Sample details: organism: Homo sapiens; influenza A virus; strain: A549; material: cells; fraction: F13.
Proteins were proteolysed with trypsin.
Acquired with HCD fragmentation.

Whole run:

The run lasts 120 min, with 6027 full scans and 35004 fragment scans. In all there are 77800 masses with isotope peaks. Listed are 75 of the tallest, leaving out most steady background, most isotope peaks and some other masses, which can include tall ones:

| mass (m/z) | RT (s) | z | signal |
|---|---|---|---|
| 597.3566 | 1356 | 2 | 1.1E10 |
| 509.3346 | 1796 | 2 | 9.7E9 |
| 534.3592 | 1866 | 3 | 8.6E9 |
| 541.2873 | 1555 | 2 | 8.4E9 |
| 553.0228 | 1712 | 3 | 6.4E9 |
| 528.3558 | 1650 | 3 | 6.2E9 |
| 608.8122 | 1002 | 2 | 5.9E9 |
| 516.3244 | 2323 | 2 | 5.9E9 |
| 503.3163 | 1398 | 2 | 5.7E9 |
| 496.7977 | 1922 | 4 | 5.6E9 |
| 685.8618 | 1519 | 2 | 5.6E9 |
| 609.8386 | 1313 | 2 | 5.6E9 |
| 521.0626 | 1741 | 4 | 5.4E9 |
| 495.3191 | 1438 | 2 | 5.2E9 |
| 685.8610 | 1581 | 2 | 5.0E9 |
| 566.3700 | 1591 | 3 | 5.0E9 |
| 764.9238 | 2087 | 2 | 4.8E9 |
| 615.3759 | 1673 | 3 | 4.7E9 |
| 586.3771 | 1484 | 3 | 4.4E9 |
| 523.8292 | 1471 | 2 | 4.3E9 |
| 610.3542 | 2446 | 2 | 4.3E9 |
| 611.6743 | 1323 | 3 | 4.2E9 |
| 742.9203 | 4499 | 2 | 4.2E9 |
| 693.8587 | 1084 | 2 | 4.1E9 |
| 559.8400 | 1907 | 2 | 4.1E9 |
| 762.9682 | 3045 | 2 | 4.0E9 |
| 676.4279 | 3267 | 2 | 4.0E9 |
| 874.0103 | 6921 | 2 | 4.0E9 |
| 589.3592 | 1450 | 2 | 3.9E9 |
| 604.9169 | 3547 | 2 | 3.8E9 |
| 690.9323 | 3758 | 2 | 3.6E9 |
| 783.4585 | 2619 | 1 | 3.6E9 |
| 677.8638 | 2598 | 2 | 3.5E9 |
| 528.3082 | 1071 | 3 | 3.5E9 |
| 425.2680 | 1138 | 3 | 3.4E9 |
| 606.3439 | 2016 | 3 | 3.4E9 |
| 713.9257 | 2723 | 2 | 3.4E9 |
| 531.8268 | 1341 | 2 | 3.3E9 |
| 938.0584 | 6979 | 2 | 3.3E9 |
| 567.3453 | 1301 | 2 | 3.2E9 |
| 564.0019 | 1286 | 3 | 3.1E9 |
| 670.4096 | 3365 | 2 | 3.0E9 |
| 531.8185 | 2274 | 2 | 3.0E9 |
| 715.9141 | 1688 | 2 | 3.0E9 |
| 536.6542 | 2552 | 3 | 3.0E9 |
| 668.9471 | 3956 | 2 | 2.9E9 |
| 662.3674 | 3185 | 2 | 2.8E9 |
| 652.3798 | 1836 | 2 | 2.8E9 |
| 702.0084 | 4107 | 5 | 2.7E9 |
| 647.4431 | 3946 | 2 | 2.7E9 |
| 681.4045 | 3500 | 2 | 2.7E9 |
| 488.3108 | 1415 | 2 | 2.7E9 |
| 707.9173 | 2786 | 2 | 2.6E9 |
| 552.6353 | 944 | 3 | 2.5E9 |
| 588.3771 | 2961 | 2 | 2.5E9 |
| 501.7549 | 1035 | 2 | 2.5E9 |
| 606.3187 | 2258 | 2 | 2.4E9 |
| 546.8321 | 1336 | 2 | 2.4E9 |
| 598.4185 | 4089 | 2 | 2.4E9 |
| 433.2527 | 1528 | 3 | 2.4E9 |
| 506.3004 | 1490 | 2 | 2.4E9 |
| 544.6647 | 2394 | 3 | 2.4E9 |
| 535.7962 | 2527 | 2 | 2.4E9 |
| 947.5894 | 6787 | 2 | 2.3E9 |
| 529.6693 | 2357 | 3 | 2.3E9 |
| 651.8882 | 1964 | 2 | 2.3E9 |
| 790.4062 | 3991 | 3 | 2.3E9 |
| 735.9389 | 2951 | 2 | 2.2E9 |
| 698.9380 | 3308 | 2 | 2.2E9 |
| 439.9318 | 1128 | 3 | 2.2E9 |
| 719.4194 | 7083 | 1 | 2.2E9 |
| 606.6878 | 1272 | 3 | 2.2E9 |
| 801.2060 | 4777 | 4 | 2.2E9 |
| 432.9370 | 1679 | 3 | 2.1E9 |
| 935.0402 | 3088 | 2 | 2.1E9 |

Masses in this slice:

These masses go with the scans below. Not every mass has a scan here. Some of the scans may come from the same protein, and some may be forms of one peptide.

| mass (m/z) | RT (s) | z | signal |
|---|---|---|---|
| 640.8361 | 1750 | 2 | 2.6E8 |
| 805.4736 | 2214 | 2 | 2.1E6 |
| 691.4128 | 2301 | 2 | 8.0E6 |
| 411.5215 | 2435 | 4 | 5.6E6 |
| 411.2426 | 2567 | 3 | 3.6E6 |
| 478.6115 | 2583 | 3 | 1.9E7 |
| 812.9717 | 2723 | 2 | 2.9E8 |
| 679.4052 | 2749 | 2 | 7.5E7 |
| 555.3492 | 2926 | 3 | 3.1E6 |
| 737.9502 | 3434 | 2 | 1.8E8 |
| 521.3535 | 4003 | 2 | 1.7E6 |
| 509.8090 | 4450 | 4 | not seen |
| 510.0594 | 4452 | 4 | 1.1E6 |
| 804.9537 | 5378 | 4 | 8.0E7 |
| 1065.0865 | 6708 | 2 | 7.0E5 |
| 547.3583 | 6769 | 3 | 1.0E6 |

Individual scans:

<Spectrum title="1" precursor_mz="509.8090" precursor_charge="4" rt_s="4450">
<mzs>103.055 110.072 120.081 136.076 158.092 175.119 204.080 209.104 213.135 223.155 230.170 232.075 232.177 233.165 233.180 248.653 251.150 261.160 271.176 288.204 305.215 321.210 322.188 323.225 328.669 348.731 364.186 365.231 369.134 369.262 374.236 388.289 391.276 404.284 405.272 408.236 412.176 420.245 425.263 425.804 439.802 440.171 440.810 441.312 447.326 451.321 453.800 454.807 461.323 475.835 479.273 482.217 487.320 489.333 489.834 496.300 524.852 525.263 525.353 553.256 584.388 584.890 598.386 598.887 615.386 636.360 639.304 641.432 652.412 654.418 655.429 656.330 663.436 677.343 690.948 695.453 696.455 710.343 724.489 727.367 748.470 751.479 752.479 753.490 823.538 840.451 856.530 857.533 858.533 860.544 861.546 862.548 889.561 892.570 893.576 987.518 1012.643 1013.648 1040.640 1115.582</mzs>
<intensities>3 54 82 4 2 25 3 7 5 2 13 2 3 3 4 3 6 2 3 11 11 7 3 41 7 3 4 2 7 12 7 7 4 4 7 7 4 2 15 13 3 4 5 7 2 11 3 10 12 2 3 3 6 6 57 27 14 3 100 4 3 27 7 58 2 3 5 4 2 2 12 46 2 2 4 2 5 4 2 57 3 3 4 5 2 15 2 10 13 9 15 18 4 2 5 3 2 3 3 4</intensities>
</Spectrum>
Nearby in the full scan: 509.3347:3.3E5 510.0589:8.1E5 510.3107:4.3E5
Assigned peaks: 175.119 y1, 288.204 y2, 425.263 y3, 213.135 y3^2, 496.300 y4, 248.653 y4^2, 656.330 y5, 328.669 y5^2, 727.367 y6, 364.186 y6^2, 840.451 y7, 987.518 y8, 1115.582 y10, 369.262 b1^2, 425.804 b2^2, 461.323 b3^2, 489.834 b4^2, 525.353 b5^2, 598.887 b6^2, 655.429 b7^2, 690.948 b8^2, 158.092 y1-NH3, 271.176 y2-NH3, 408.236 y3-NH3, 479.273 y4-NH3, 639.304 y5-NH3, 710.343 y6-NH3, 204.080 int AC[Carbamidomethyl]-CO, 209.104 int AH, 223.155 int HL-CO, 232.075 int AC[Carbamidomethyl], 233.165 int FL-CO, 251.150 int HL, 261.160 int FL, 322.188 int AHL, 369.134 int C[Carbamidomethyl]AH, 440.171 int AC[Carbamidomethyl]AH, 482.217 int C[Carbamidomethyl]AHL, 110.072 H immonium, 120.081 F immonium, 305.215 tag ion
Sequence: [TMTpro]-K[TMTpro]LAGAFLAC[Carbamidomethyl]AHLR
Confidence: 99%
Source protein: Atypical kinase COQ8B, mitochondrial (COQ8B, Q96D53)

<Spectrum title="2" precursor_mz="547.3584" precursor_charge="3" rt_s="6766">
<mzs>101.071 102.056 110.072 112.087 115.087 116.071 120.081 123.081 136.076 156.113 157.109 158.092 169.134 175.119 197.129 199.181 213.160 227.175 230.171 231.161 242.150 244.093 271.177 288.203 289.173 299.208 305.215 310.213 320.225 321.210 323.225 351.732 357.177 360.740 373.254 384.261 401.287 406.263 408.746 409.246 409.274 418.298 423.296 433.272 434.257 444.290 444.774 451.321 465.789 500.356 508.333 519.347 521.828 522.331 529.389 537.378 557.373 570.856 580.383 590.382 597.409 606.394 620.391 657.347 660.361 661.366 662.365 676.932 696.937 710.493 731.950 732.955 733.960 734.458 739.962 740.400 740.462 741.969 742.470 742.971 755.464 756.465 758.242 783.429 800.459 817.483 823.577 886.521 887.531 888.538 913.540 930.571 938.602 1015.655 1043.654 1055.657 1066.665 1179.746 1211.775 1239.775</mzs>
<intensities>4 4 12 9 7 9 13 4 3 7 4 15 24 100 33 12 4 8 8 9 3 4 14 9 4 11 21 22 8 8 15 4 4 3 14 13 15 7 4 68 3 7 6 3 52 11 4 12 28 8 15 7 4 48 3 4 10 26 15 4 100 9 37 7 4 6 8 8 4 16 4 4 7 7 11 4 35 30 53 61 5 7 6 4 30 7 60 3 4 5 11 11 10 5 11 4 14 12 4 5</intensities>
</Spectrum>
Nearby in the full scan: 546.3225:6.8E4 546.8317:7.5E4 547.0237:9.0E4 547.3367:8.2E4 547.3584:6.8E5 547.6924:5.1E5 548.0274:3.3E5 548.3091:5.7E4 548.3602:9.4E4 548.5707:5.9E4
Assigned peaks: 175.119 y1, 288.203 y2, 401.287 y3, 500.356 y4, 597.409 y5, 299.208 y5^2, 710.493 y6, 823.577 y7, 938.602 y8, 1066.665 y9, 1179.746 y10, 590.382 y10^2, 231.161 b1^2, 351.732 b3^2, 817.483 b4, 409.246 b4^2, 930.571 b5, 465.789 b5^2, 1043.654 b6, 522.331 b6^2, 570.856 b7^2, 1239.775 b8, 620.391 b8^2, 676.932 b9^2, 157.109 y1-H2O, 158.092 y1-NH3, 271.177 y2-NH3, 384.261 y3-NH3, 580.383 y5-NH3, 557.373 b2-NH3, 800.459 b4-NH3, 913.540 b5-NH3, 1015.655 a6, 1211.775 a8, 169.134 int PV-CO, 197.129 int PV, 199.181 int LI-CO, 213.160 int VL, 227.175 int LI, 242.150 int IQ, 244.093 int QD, 310.213 int IPV, 357.177 int IQD, 423.296 int LIPV, 101.071 Q immonium, 112.087 R-NH3 immonium, 305.215 tag ion
Sequence: [TMTpro]-RIQDLIPVLLR
Confidence: 99%
Source protein: Atypical kinase COQ8B, mitochondrial (COQ8B, Q96D53)

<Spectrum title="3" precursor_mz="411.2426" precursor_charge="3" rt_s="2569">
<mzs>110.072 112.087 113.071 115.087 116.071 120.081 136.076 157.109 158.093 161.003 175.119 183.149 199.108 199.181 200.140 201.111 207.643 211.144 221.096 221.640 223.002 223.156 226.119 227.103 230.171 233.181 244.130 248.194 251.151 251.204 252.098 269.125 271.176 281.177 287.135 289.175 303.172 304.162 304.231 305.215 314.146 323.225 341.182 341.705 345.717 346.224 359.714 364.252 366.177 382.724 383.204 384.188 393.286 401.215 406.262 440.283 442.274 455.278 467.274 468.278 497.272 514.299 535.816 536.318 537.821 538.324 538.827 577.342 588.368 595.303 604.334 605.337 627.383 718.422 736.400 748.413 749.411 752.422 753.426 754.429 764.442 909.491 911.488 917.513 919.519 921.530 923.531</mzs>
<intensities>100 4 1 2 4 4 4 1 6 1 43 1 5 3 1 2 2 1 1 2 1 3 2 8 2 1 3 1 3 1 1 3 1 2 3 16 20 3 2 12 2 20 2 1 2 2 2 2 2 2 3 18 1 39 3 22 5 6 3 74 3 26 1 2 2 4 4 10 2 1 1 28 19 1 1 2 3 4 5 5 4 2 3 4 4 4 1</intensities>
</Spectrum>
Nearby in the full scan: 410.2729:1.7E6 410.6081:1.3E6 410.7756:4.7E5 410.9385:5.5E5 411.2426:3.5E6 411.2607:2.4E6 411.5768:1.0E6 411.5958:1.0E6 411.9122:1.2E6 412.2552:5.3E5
Assigned peaks: 175.119 y1, 304.162 y2, 401.215 y3, 201.111 y3^2, 514.299 y4, 627.383 y5, 764.442 y6, 382.724 y6^2, 468.278 b1, 605.337 b2, 303.172 b2^2, 718.422 b3, 359.714 b3^2, 157.109 y1-H2O, 158.093 y1-NH3, 287.135 y2-NH3, 383.204 y3-H2O, 384.188 y3-NH3, 497.272 y4-NH3, 440.283 a1, 577.342 a2, 183.149 int LP-CO, 199.108 int PE-CO, 211.144 int LP, 223.156 int HL-CO, 227.103 int PE, 251.151 int HL, 110.072 H immonium, 112.087 R-NH3 immonium, 136.076 Y immonium, 305.215 tag ion
Sequence: [TMTpro]-YHLLPER
Confidence: 99%
Source protein: Kelch-like protein 4 (KLHL4, Q9C0H6) (or a close relative)

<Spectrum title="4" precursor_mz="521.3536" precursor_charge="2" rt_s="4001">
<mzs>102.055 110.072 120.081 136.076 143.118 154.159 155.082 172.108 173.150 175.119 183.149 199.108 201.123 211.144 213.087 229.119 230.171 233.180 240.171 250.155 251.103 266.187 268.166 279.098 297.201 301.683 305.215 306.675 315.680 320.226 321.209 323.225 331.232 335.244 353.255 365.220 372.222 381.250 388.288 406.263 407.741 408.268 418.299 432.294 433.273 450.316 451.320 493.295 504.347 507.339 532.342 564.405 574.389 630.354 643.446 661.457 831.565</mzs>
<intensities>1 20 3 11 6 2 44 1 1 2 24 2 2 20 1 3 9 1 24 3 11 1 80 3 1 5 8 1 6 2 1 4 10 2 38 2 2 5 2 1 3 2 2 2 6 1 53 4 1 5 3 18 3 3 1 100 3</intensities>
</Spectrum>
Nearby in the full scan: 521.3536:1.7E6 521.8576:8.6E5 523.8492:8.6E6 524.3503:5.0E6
Assigned peaks: 451.320 y1, 564.405 y2, 661.457 y3, 831.565 y5, 211.144 b2, 268.166 b3, 381.250 b4, 643.446 y3-H2O, 250.155 b3-H2O, 183.149 a2, 240.171 a3, 353.255 a4, 155.082 int PG, 365.220 int PGIP, 305.215 tag ion
Sequence: LPGIPIK[TMTpro]
Confidence: 95%
Source protein: Polyribonucleotide nucleotidyltransferase 1, mitochondrial (PNPT1, Q8TCS8)

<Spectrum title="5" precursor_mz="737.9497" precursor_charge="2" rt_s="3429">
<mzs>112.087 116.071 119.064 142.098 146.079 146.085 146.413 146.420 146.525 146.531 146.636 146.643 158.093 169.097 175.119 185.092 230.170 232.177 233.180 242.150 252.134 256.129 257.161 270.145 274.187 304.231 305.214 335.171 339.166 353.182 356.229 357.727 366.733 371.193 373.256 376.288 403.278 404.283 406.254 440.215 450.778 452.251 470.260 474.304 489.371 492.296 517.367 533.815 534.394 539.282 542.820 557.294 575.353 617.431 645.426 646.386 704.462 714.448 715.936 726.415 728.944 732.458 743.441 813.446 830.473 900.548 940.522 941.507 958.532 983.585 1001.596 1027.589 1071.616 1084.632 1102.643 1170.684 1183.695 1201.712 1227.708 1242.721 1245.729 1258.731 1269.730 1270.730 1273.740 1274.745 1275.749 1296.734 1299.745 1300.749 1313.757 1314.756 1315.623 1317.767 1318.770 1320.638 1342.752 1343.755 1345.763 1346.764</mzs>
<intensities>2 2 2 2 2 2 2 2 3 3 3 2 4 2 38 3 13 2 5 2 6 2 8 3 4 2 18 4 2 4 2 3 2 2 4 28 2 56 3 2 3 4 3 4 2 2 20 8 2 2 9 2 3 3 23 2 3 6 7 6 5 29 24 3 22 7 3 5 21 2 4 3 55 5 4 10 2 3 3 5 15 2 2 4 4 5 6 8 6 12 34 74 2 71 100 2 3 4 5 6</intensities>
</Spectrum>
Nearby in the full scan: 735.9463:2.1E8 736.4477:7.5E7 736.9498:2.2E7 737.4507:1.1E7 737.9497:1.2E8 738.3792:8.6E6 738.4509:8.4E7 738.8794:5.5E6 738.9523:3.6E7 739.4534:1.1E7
Assigned peaks: 175.119 y1, 274.187 y2, 373.256 y3, 474.304 y4, 575.353 y5, 646.386 y6, 743.441 y7, 830.473 y8, 958.532 y9, 1071.616 y10, 404.283 b1, 517.367 b2, 645.426 b3, 732.458 b4, 900.548 b6, 1001.596 b7, 1102.643 b8, 1201.712 b9, 158.093 y1-NH3, 257.161 y2-NH3, 356.229 y3-NH3, 726.415 y7-NH3, 813.446 y8-NH3, 940.522 y9-H2O, 941.507 y9-NH3, 714.448 b4-H2O, 983.585 b7-H2O, 1084.632 b8-H2O, 1183.695 b9-H2O, 376.288 a1, 489.371 a2, 617.431 a3, 704.462 a4, 728.944 precursor-H2O^2, 169.097 int PA, 185.092 int SP, 242.150 int LQ, 252.134 int PAT-H2O, 256.129 int SPA, 270.145 int PAT, 371.193 int PATT, 470.260 int PATTV, 112.087 R-NH3 immonium, 305.214 tag ion
Sequence: [TMTpro]-VLQSPATTVVR
Confidence: 99%
Source protein: Polyribonucleotide nucleotidyltransferase 1, mitochondrial (PNPT1, Q8TCS8)

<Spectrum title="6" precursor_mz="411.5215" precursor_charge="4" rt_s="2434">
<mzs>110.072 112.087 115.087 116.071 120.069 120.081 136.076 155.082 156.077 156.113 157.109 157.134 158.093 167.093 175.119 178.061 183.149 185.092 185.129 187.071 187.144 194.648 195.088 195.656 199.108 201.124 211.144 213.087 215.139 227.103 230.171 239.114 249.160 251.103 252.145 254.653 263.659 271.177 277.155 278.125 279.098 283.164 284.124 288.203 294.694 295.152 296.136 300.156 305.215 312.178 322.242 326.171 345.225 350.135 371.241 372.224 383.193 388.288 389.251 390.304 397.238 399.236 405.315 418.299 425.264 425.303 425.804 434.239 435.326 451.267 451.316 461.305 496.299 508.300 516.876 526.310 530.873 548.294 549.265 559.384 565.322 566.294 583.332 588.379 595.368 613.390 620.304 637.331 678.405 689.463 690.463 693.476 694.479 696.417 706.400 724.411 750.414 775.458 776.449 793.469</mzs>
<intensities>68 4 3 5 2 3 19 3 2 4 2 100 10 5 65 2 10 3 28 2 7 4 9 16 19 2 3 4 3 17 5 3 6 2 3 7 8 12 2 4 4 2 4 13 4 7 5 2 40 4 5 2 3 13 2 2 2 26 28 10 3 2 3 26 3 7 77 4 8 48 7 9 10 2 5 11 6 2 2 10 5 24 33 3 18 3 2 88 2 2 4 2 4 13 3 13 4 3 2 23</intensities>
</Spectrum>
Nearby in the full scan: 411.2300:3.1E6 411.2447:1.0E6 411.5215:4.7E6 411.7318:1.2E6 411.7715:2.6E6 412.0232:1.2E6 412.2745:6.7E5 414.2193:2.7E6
Assigned peaks: 175.119 y1, 288.203 y2, 389.251 y3, 526.310 y4, 263.659 y4^2, 583.332 y5, 696.417 y6, 793.469 y7, 397.238 y7^2, 613.390 y8^2, 418.299 b1, 425.804 b2^2, 530.873 b4^2, 559.384 b5^2, 157.109 y1-H2O, 158.093 y1-NH3, 271.177 y2-NH3, 371.241 y3-H2O, 372.224 y3-NH3, 508.300 y4-H2O, 254.653 y4-H2O^2, 565.322 y5-H2O, 283.164 y5-H2O^2, 678.405 y6-H2O, 775.458 y7-H2O, 776.449 y7-NH3, 390.304 a1, 167.093 int GH-CO, 183.149 int PL-CO, 187.144 int TL-CO, 195.088 int GH, 211.144 int PL, 215.139 int TL, 239.114 int HT, 278.125 int GHT-H2O, 296.136 int GHT, 110.072 H immonium, 112.087 R-NH3 immonium, 305.215 tag ion
Sequence: [TMTpro]-IK[TMTpro]PLGHTLR
Confidence: 99%
Source protein: Dolichol kinase (DOLK, Q9UPQ8)

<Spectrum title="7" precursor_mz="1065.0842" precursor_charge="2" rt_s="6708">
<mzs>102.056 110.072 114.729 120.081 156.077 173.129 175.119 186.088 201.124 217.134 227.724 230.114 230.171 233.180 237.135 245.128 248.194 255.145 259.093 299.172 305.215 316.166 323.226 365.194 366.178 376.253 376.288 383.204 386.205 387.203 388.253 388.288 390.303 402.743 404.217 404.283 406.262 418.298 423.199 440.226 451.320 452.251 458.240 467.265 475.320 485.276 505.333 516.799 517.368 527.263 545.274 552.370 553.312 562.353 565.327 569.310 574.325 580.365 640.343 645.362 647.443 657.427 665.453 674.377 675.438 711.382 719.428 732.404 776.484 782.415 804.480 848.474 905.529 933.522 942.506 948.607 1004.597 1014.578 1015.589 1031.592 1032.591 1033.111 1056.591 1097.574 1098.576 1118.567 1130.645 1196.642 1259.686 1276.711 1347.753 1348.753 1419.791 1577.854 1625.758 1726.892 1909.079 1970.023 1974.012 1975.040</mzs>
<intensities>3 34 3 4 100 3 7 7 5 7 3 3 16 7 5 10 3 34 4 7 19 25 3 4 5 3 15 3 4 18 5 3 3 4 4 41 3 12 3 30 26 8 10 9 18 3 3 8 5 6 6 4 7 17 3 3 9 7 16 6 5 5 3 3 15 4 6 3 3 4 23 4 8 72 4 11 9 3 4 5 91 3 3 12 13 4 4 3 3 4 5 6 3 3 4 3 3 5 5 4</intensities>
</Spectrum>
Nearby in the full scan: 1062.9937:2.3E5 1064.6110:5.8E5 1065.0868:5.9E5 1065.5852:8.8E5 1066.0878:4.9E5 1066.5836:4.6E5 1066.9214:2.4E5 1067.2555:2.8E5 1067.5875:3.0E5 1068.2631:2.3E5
Assigned peaks: 156.077 y1, 255.145 y2, 383.204 y3, 440.226 y4, 553.312 y5, 640.343 y6, 711.382 y7, 782.415 y8, 1097.574 y11, 1196.642 y12, 404.283 b1, 475.320 b2, 562.353 b3, 675.438 b4, 804.480 b5, 933.522 b6, 1032.591 b7, 1276.711 b9, 1347.753 b10, 237.135 y2-H2O, 365.194 y3-H2O, 366.178 y3-NH3, 423.199 y4-NH3, 657.427 b4-H2O, 1014.578 b7-H2O, 376.288 a1, 647.443 a4, 776.484 a5, 905.529 a6, 1004.597 a7, 173.129 int SL-CO, 186.088 int GQ, 201.124 int SL, 217.134 int PF-CO, 230.114 int AAS, 245.128 int PF, 259.093 int EE, 299.172 int IGQ, 316.166 int PFA, 386.205 int SIGQ, 387.203 int PFAA, 458.240 int PFAAA, 545.274 int PFAAAS, 102.056 E immonium, 110.072 H immonium, 120.081 F immonium, 305.215 tag ion, 1015.589 b7-H2O 13C, 1098.576 y11 13C, 1348.753 b10 13C
Sequence: [TMTpro]-VASLEEVPFAAASIGQVH
Confidence: 99%
Source protein: Atypical kinase COQ8B, mitochondrial (COQ8B, Q96D53)

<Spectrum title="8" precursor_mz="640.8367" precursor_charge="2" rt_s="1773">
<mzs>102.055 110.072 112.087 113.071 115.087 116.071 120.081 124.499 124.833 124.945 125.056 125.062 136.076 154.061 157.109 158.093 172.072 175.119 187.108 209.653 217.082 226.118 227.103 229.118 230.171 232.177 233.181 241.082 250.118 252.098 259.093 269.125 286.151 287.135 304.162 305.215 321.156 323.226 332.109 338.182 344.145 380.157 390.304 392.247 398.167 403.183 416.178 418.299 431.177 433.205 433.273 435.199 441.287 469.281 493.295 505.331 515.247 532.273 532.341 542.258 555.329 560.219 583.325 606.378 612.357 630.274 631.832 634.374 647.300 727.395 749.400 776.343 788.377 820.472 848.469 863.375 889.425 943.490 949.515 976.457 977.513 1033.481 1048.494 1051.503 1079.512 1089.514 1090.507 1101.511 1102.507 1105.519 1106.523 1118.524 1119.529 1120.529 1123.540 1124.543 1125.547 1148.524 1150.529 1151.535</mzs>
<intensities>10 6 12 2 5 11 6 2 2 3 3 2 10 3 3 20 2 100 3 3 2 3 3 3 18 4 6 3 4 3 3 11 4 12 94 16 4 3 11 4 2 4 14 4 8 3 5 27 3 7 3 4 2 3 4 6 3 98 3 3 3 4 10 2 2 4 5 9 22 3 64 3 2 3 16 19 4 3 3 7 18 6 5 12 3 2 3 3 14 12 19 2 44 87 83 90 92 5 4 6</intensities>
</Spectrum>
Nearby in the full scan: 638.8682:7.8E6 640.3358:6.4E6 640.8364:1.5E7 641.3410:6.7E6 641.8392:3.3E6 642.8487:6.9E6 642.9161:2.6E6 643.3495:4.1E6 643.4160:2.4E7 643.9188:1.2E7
Assigned peaks: 175.119 y1, 304.162 y2, 433.205 y3, 532.273 y4, 647.300 y5, 776.343 y6, 863.375 y7, 418.299 b1, 505.331 b2, 634.374 b3, 749.400 b4, 848.469 b5, 977.513 b6, 157.109 y1-H2O, 158.093 y1-NH3, 286.151 y2-H2O, 287.135 y2-NH3, 416.178 y3-NH3, 515.247 y4-NH3, 630.274 y5-NH3, 390.304 a1, 606.378 a3, 820.472 a5, 949.515 a6, 631.832 precursor-H2O^2, 217.082 int SE, 229.118 int VE, 241.082 int EE-H2O, 259.093 int EE, 332.109 int SED, 344.145 int EDV, 431.177 int SEDV, 102.055 E immonium, 112.087 R-NH3 immonium, 305.215 tag ion
Sequence: [TMTpro]-ISEDVEER
Confidence: 99%
Source protein: Microfibrillar-associated protein 1 (MFAP1, P55081)

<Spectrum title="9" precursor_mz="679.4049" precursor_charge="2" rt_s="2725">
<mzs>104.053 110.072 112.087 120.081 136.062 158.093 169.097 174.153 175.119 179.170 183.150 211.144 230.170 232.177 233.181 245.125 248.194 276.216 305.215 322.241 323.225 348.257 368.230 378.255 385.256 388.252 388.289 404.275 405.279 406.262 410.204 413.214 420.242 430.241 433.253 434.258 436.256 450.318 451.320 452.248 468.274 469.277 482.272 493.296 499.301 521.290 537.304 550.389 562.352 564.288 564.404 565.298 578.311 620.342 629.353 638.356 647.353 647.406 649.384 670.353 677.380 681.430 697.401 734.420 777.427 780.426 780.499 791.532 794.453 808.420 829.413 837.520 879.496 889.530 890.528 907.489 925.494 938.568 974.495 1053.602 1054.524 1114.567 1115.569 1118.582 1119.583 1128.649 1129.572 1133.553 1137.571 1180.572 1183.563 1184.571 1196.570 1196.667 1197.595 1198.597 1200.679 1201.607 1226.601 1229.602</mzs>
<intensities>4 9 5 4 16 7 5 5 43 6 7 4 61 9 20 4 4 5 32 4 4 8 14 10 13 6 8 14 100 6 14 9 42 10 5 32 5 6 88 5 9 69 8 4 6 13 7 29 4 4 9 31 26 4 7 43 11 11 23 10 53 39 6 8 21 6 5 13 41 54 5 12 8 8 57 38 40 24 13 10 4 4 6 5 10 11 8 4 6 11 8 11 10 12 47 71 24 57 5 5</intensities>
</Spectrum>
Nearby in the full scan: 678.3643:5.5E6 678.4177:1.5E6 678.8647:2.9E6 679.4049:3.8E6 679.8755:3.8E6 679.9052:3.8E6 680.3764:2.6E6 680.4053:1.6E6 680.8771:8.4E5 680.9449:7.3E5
Assigned peaks: 451.320 y1, 550.389 y2, 681.430 y3, 780.499 y4, 837.520 y5, 938.568 y6, 420.242 b1, 521.290 b2, 578.311 b3, 677.380 b4, 808.420 b5, 907.489 b6, 493.296 a2, 649.384 a4, 780.426 a5, 879.496 a6, 104.053 M immonium, 305.215 tag ion
Sequence: [TMTpro]-DTGVMVK[TMTpro]
Confidence: 99%
Source protein: Polyribonucleotide nucleotidyltransferase 1, mitochondrial (PNPT1, Q8TCS8)

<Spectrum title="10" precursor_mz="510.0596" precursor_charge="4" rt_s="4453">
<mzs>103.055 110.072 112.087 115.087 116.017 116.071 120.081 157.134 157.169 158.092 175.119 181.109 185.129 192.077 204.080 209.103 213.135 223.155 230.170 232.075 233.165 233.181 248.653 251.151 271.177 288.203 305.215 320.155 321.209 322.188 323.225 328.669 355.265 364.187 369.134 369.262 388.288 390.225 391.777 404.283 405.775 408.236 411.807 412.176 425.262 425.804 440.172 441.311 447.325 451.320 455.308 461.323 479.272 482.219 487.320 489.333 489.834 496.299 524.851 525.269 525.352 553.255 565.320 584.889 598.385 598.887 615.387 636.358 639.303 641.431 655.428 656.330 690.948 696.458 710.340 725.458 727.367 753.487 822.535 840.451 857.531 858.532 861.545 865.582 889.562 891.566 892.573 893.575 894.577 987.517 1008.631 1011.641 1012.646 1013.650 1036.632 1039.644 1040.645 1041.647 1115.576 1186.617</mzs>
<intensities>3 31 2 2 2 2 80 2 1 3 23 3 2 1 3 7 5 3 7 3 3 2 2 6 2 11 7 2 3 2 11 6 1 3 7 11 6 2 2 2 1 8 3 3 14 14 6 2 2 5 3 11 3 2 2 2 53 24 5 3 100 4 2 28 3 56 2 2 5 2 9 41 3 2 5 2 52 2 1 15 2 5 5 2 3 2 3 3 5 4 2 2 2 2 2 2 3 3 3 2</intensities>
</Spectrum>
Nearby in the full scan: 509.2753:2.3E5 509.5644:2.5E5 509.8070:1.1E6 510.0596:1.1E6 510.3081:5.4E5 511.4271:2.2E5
Assigned peaks: 175.119 y1, 288.203 y2, 425.262 y3, 213.135 y3^2, 496.299 y4, 248.653 y4^2, 656.330 y5, 328.669 y5^2, 727.367 y6, 364.187 y6^2, 840.451 y7, 987.517 y8, 1115.576 y10, 1186.617 y11, 369.262 b1^2, 425.804 b2^2, 461.323 b3^2, 489.834 b4^2, 525.352 b5^2, 598.887 b6^2, 655.428 b7^2, 690.948 b8^2, 158.092 y1-NH3, 271.177 y2-NH3, 408.236 y3-NH3, 479.272 y4-NH3, 639.303 y5-NH3, 320.155 y5-NH3^2, 710.340 y6-NH3, 157.134 int LA-CO, 181.109 int AH-CO, 185.129 int LA, 204.080 int AC[Carbamidomethyl]-CO, 209.103 int AH, 223.155 int HL-CO, 232.075 int AC[Carbamidomethyl], 251.151 int HL, 322.188 int AHL, 369.134 int C[Carbamidomethyl]AH, 440.172 int AC[Carbamidomethyl]AH, 482.219 int C[Carbamidomethyl]AHL, 110.072 H immonium, 112.087 R-NH3 immonium, 120.081 F immonium, 305.215 tag ion
Sequence: [TMTpro]-K[TMTpro]LAGAFLAC[Carbamidomethyl]AHLR selected as M+1
Confidence: 99%
Source protein: Atypical kinase COQ8B, mitochondrial (COQ8B, Q96D53)

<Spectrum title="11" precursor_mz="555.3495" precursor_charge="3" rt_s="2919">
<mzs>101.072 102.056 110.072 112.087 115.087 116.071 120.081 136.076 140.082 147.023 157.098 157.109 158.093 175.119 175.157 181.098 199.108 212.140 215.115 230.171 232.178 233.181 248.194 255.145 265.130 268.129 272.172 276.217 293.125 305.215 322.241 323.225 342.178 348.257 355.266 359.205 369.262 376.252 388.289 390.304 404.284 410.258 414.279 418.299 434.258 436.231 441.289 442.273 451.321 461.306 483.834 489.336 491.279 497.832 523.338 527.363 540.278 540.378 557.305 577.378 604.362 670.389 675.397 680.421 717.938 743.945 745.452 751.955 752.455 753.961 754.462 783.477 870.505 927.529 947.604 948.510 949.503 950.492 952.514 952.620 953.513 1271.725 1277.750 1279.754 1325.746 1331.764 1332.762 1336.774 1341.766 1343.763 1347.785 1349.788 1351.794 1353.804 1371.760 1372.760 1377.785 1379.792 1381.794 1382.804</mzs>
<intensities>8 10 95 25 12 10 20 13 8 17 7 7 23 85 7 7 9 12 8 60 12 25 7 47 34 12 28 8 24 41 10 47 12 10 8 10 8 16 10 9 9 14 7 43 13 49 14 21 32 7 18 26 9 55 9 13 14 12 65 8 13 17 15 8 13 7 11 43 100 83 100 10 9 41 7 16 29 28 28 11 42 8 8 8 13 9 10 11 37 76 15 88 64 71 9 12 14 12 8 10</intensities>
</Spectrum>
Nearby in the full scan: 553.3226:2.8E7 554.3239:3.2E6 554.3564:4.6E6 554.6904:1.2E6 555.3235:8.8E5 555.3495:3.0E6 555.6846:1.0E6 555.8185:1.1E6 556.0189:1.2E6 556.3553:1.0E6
Assigned peaks: 175.119 y1, 272.172 y2, 359.205 y3, 557.305 y5, 670.389 y6, 783.477 y7, 870.505 y8, 927.529 y9, 369.262 b1^2, 441.289 b3^2, 497.832 b4^2, 157.109 y1-H2O, 158.093 y1-NH3, 255.145 y2-NH3, 342.178 y3-NH3, 540.278 y5-NH3, 112.087 R-NH3 immonium, 305.215 tag ion
Sequence: [TMTpro]-K[TMTpro]GSLLPTSPR
Confidence: 99%
Source protein: Isoform 3 of Bromodomain-containing protein 8 (BRD8, Q9H0E9-3) (or a close relative)

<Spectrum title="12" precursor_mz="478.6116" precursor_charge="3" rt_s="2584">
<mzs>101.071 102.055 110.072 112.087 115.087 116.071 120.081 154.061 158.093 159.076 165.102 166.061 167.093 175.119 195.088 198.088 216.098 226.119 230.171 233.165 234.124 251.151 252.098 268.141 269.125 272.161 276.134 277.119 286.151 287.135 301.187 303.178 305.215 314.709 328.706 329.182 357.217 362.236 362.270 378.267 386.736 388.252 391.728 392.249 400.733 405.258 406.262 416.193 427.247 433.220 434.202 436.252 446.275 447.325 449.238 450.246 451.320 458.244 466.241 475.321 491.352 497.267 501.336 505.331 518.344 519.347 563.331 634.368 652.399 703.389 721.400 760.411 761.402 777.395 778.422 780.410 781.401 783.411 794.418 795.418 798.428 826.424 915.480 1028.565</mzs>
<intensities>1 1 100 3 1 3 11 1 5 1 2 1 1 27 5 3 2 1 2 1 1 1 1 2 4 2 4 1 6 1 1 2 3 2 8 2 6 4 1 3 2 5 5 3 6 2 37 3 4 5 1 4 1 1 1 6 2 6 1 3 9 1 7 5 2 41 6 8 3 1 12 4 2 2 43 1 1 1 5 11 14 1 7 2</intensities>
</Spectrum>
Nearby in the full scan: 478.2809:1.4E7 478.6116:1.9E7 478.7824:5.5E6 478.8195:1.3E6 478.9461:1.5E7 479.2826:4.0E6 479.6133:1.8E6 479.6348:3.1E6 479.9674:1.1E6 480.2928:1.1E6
Assigned peaks: 175.119 y1, 303.178 y2, 450.246 y3, 563.331 y4, 634.368 y5, 721.400 y6, 778.422 y7, 915.480 y8, 458.244 y8^2, 1028.565 y9, 406.262 b1, 519.347 b2, 328.706 b3^2, 357.217 b4^2, 400.733 b5^2, 436.252 b6^2, 158.093 y1-NH3, 286.151 y2-NH3, 433.220 y3-NH3, 703.389 y6-H2O, 760.411 y7-H2O, 761.402 y7-NH3, 449.238 y8-H2O^2, 501.336 b2-H2O, 391.728 b5-H2O^2, 427.247 b6-H2O^2, 378.267 a1, 491.352 a2, 159.076 int SA, 167.093 int HG-CO, 195.088 int HG, 198.088 int GSA-H2O, 216.098 int GSA, 251.151 int LH, 272.161 int SAL, 276.134 int FQ, 329.182 int GSAL, 101.071 Q immonium, 110.072 H immonium, 112.087 R-NH3 immonium, 120.081 F immonium, 305.215 tag ion
Sequence: [TMTpro]-TLHGSALFQR
Confidence: 99%
Source protein: Polyribonucleotide nucleotidyltransferase 1, mitochondrial (PNPT1, Q8TCS8)

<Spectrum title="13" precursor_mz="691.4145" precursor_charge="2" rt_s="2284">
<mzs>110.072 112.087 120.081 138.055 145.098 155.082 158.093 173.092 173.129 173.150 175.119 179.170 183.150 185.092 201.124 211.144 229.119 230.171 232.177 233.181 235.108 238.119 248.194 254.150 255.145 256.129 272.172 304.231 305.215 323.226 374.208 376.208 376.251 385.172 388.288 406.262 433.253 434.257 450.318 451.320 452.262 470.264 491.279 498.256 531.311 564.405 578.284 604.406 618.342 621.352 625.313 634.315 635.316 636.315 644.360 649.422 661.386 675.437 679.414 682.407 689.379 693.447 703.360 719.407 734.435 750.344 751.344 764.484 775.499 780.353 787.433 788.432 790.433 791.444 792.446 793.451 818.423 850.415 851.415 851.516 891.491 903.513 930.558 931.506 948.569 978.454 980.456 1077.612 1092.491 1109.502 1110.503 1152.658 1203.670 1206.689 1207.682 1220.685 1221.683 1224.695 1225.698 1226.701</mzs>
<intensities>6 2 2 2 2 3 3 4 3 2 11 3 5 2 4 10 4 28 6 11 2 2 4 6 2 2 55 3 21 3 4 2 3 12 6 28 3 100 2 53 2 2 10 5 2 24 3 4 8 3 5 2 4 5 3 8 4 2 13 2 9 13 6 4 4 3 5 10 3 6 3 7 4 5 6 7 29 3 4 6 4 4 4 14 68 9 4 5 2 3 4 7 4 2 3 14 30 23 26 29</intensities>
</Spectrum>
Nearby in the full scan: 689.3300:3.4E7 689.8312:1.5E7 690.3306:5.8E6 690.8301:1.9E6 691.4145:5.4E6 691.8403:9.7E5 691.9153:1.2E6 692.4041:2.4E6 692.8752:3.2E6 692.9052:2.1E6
Assigned peaks: 451.320 y1, 564.405 y2, 693.447 y3, 764.484 y4, 851.516 y5, 948.569 y6, 434.257 b1, 531.311 b2, 618.342 b3, 689.379 b4, 818.423 b5, 931.506 b6, 675.437 y3-H2O, 930.558 y6-H2O, 406.262 a1, 661.386 a4, 903.513 a6, 682.407 precursor-H2O^2, 238.119 int PSA-H2O, 256.129 int PSA, 385.172 int PSAE, 498.256 int PSAEI, 305.215 tag ion
Sequence: [TMTpro]-EPSAEIK[TMTpro]
Confidence: 99%
Source protein: Isoform 3 of Bromodomain-containing protein 8 (BRD8, Q9H0E9-3) (or a close relative)

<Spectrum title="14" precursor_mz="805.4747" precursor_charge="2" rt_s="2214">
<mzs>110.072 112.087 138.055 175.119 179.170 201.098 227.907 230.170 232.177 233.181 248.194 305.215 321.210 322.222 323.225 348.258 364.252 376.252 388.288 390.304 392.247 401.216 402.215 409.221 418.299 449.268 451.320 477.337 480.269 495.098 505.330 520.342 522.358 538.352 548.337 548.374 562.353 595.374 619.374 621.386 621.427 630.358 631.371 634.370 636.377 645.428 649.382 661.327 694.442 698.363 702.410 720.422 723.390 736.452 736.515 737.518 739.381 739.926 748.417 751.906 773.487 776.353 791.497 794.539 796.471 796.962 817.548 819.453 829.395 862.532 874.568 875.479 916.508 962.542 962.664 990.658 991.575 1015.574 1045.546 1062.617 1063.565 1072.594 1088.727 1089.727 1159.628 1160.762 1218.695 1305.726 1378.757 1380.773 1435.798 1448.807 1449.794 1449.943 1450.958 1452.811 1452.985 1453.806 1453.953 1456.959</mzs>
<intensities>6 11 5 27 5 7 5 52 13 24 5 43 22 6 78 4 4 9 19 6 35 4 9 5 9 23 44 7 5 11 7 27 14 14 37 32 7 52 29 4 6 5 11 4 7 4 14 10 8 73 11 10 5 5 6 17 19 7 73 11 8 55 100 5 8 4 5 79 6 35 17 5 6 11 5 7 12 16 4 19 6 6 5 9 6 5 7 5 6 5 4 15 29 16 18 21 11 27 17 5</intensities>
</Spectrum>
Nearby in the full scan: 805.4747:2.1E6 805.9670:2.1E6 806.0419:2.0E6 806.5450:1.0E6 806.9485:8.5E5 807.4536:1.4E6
Assigned peaks: 451.320 y1, 538.352 y2, 595.374 y3, 694.442 y4, 791.497 y5, 862.532 y6, 991.575 y7, 1062.617 y8, 1218.695 y10, 392.247 b1, 449.268 b2, 548.337 b3, 619.374 b4, 748.417 b5, 819.453 b6, 916.508 b7, 1015.574 b8, 1072.594 b9, 1159.628 b10, 773.487 y5-H2O, 364.252 a1, 520.342 a3, 720.422 a5, 796.471 precursor-H2O^2, 796.962 precursor-NH3^2, 305.215 tag ion
Sequence: [TMTpro]-SGVAEAPVGSK[TMTpro]
Confidence: 99%
Source protein: Isoform 3 of Bromodomain-containing protein 8 (BRD8, Q9H0E9-3) (or a close relative)
Another precursor seems to contribute: [TMTpro]-K[TMTpro]GPVVAK[TMTpro], 2+, precursor 806.04. Ions: 522.358 y2, 621.427 y3, 794.539 b2, 817.548 y5, 874.568 y6, 990.658 b4, 1089.727 b5, 1160.762 b6

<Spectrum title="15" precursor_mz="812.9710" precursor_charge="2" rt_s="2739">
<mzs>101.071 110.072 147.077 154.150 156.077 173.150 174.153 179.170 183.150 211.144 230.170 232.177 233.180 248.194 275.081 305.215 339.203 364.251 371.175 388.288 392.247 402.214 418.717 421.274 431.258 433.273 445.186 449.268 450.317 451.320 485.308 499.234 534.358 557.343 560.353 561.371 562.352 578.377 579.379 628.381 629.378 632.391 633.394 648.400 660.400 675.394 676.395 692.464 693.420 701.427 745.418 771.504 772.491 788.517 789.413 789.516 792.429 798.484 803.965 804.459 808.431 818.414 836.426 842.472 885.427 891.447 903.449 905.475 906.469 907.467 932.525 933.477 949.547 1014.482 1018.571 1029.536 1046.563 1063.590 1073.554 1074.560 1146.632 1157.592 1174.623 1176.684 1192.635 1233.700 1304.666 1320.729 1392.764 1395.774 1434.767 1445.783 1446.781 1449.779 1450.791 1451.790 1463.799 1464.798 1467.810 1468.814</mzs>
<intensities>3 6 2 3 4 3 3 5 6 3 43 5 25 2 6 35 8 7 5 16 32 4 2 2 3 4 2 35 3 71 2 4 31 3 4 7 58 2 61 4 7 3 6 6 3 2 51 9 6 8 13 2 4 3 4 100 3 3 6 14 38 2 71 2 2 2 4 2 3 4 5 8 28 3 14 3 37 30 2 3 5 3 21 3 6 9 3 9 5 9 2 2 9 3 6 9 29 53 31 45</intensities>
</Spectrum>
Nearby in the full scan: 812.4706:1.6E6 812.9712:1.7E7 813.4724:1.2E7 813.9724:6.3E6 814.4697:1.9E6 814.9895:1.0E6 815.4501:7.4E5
Assigned peaks: 451.320 y1, 579.379 y2, 692.464 y3, 789.516 y4, 949.547 y5, 1063.590 y6, 1176.684 y7, 1233.700 y8, 392.247 b1, 449.268 b2, 562.352 b3, 676.395 b4, 836.426 b5, 933.477 b6, 1046.563 b7, 1174.623 b8, 561.371 y2-H2O, 771.504 y4-H2O, 772.491 y4-NH3, 932.525 y5-NH3, 431.258 b2-H2O, 818.414 b5-H2O, 1029.536 b7-NH3, 1157.592 b8-NH3, 364.251 a1, 421.274 a2, 534.358 a3, 648.400 a4, 808.431 a5, 1018.571 a7, 1146.632 a8, 803.965 precursor-H2O^2, 804.459 precursor-NH3^2, 183.150 int PI-CO, 211.144 int PI, 275.081 int NC[Carbamidomethyl], 339.203 int PIQ, 371.175 int C[Carbamidomethyl]PI, 445.186 int GINC[Carbamidomethyl], 499.234 int C[Carbamidomethyl]PIQ, 101.071 Q immonium, 305.215 tag ion
Sequence: [TMTpro]-SGINC[Carbamidomethyl]PIQK[TMTpro]
Confidence: 99%
Source protein: NPC intracellular cholesterol transporter 2 (NPC2, P61916)

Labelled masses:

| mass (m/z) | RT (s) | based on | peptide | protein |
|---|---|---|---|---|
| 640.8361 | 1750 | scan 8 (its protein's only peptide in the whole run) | [TMTpro]-ISEDVEER | MFAP1 (rests on one peptide) |
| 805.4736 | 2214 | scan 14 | [TMTpro]-SGVAEAPVGSK[TMTpro] | BRD8 (or a close relative) |
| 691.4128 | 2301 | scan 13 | [TMTpro]-EPSAEIK[TMTpro] | BRD8 (or a close relative) |
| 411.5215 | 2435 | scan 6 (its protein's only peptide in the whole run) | [TMTpro]-IK[TMTpro]PLGHTLR | DOLK (rests on one peptide) |
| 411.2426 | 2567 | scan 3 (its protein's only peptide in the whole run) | [TMTpro]-YHLLPER | KLHL4 (or a close relative) (rests on one peptide) |
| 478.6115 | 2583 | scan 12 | [TMTpro]-TLHGSALFQR | PNPT1 |
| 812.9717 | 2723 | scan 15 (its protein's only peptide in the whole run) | [TMTpro]-SGINC[Carbamidomethyl]PIQK[TMTpro] | NPC2 (rests on one peptide) |
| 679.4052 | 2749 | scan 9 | [TMTpro]-DTGVMVK[TMTpro] | PNPT1 |
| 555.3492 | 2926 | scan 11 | [TMTpro]-K[TMTpro]GSLLPTSPR | BRD8 (or a close relative) |
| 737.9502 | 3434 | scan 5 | [TMTpro]-VLQSPATTVVR | PNPT1 |
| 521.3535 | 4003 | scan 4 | LPGIPIK[TMTpro] | PNPT1 |
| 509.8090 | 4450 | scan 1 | [TMTpro]-K[TMTpro]LAGAFLAC[Carbamidomethyl]AHLR | COQ8B |
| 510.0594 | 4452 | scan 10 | [TMTpro]-K[TMTpro]LAGAFLAC[Carbamidomethyl]AHLR selected as M+1 | COQ8B |
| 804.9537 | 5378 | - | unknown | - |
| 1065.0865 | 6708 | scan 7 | [TMTpro]-VASLEEVPFAAASIGQVH | COQ8B |
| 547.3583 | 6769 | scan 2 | [TMTpro]-RIQDLIPVLLR | COQ8B |

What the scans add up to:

- Scans 1, 2, 7 and 10: 3 peptides of Atypical kinase COQ8B, mitochondrial (COQ8B, Q96D53). These scans cover residues 207-224, 465-475 and 491-503 of its 544 residues.
- Scans 4, 5, 9 and 12: 4 peptides of Polyribonucleotide nucleotidyltransferase 1, mitochondrial (PNPT1, Q8TCS8). These scans cover residues 379-388, 563-569, 691-697 and 751-761 of its 783 residues.
- Scans 11, 13 and 14: 3 peptides of Isoform 3 of Bromodomain-containing protein 8 (BRD8, Q9H0E9-3). These scans cover residues 137-146, 268-278 and 397-403 of its 757 residues. Each could also come from a close relative.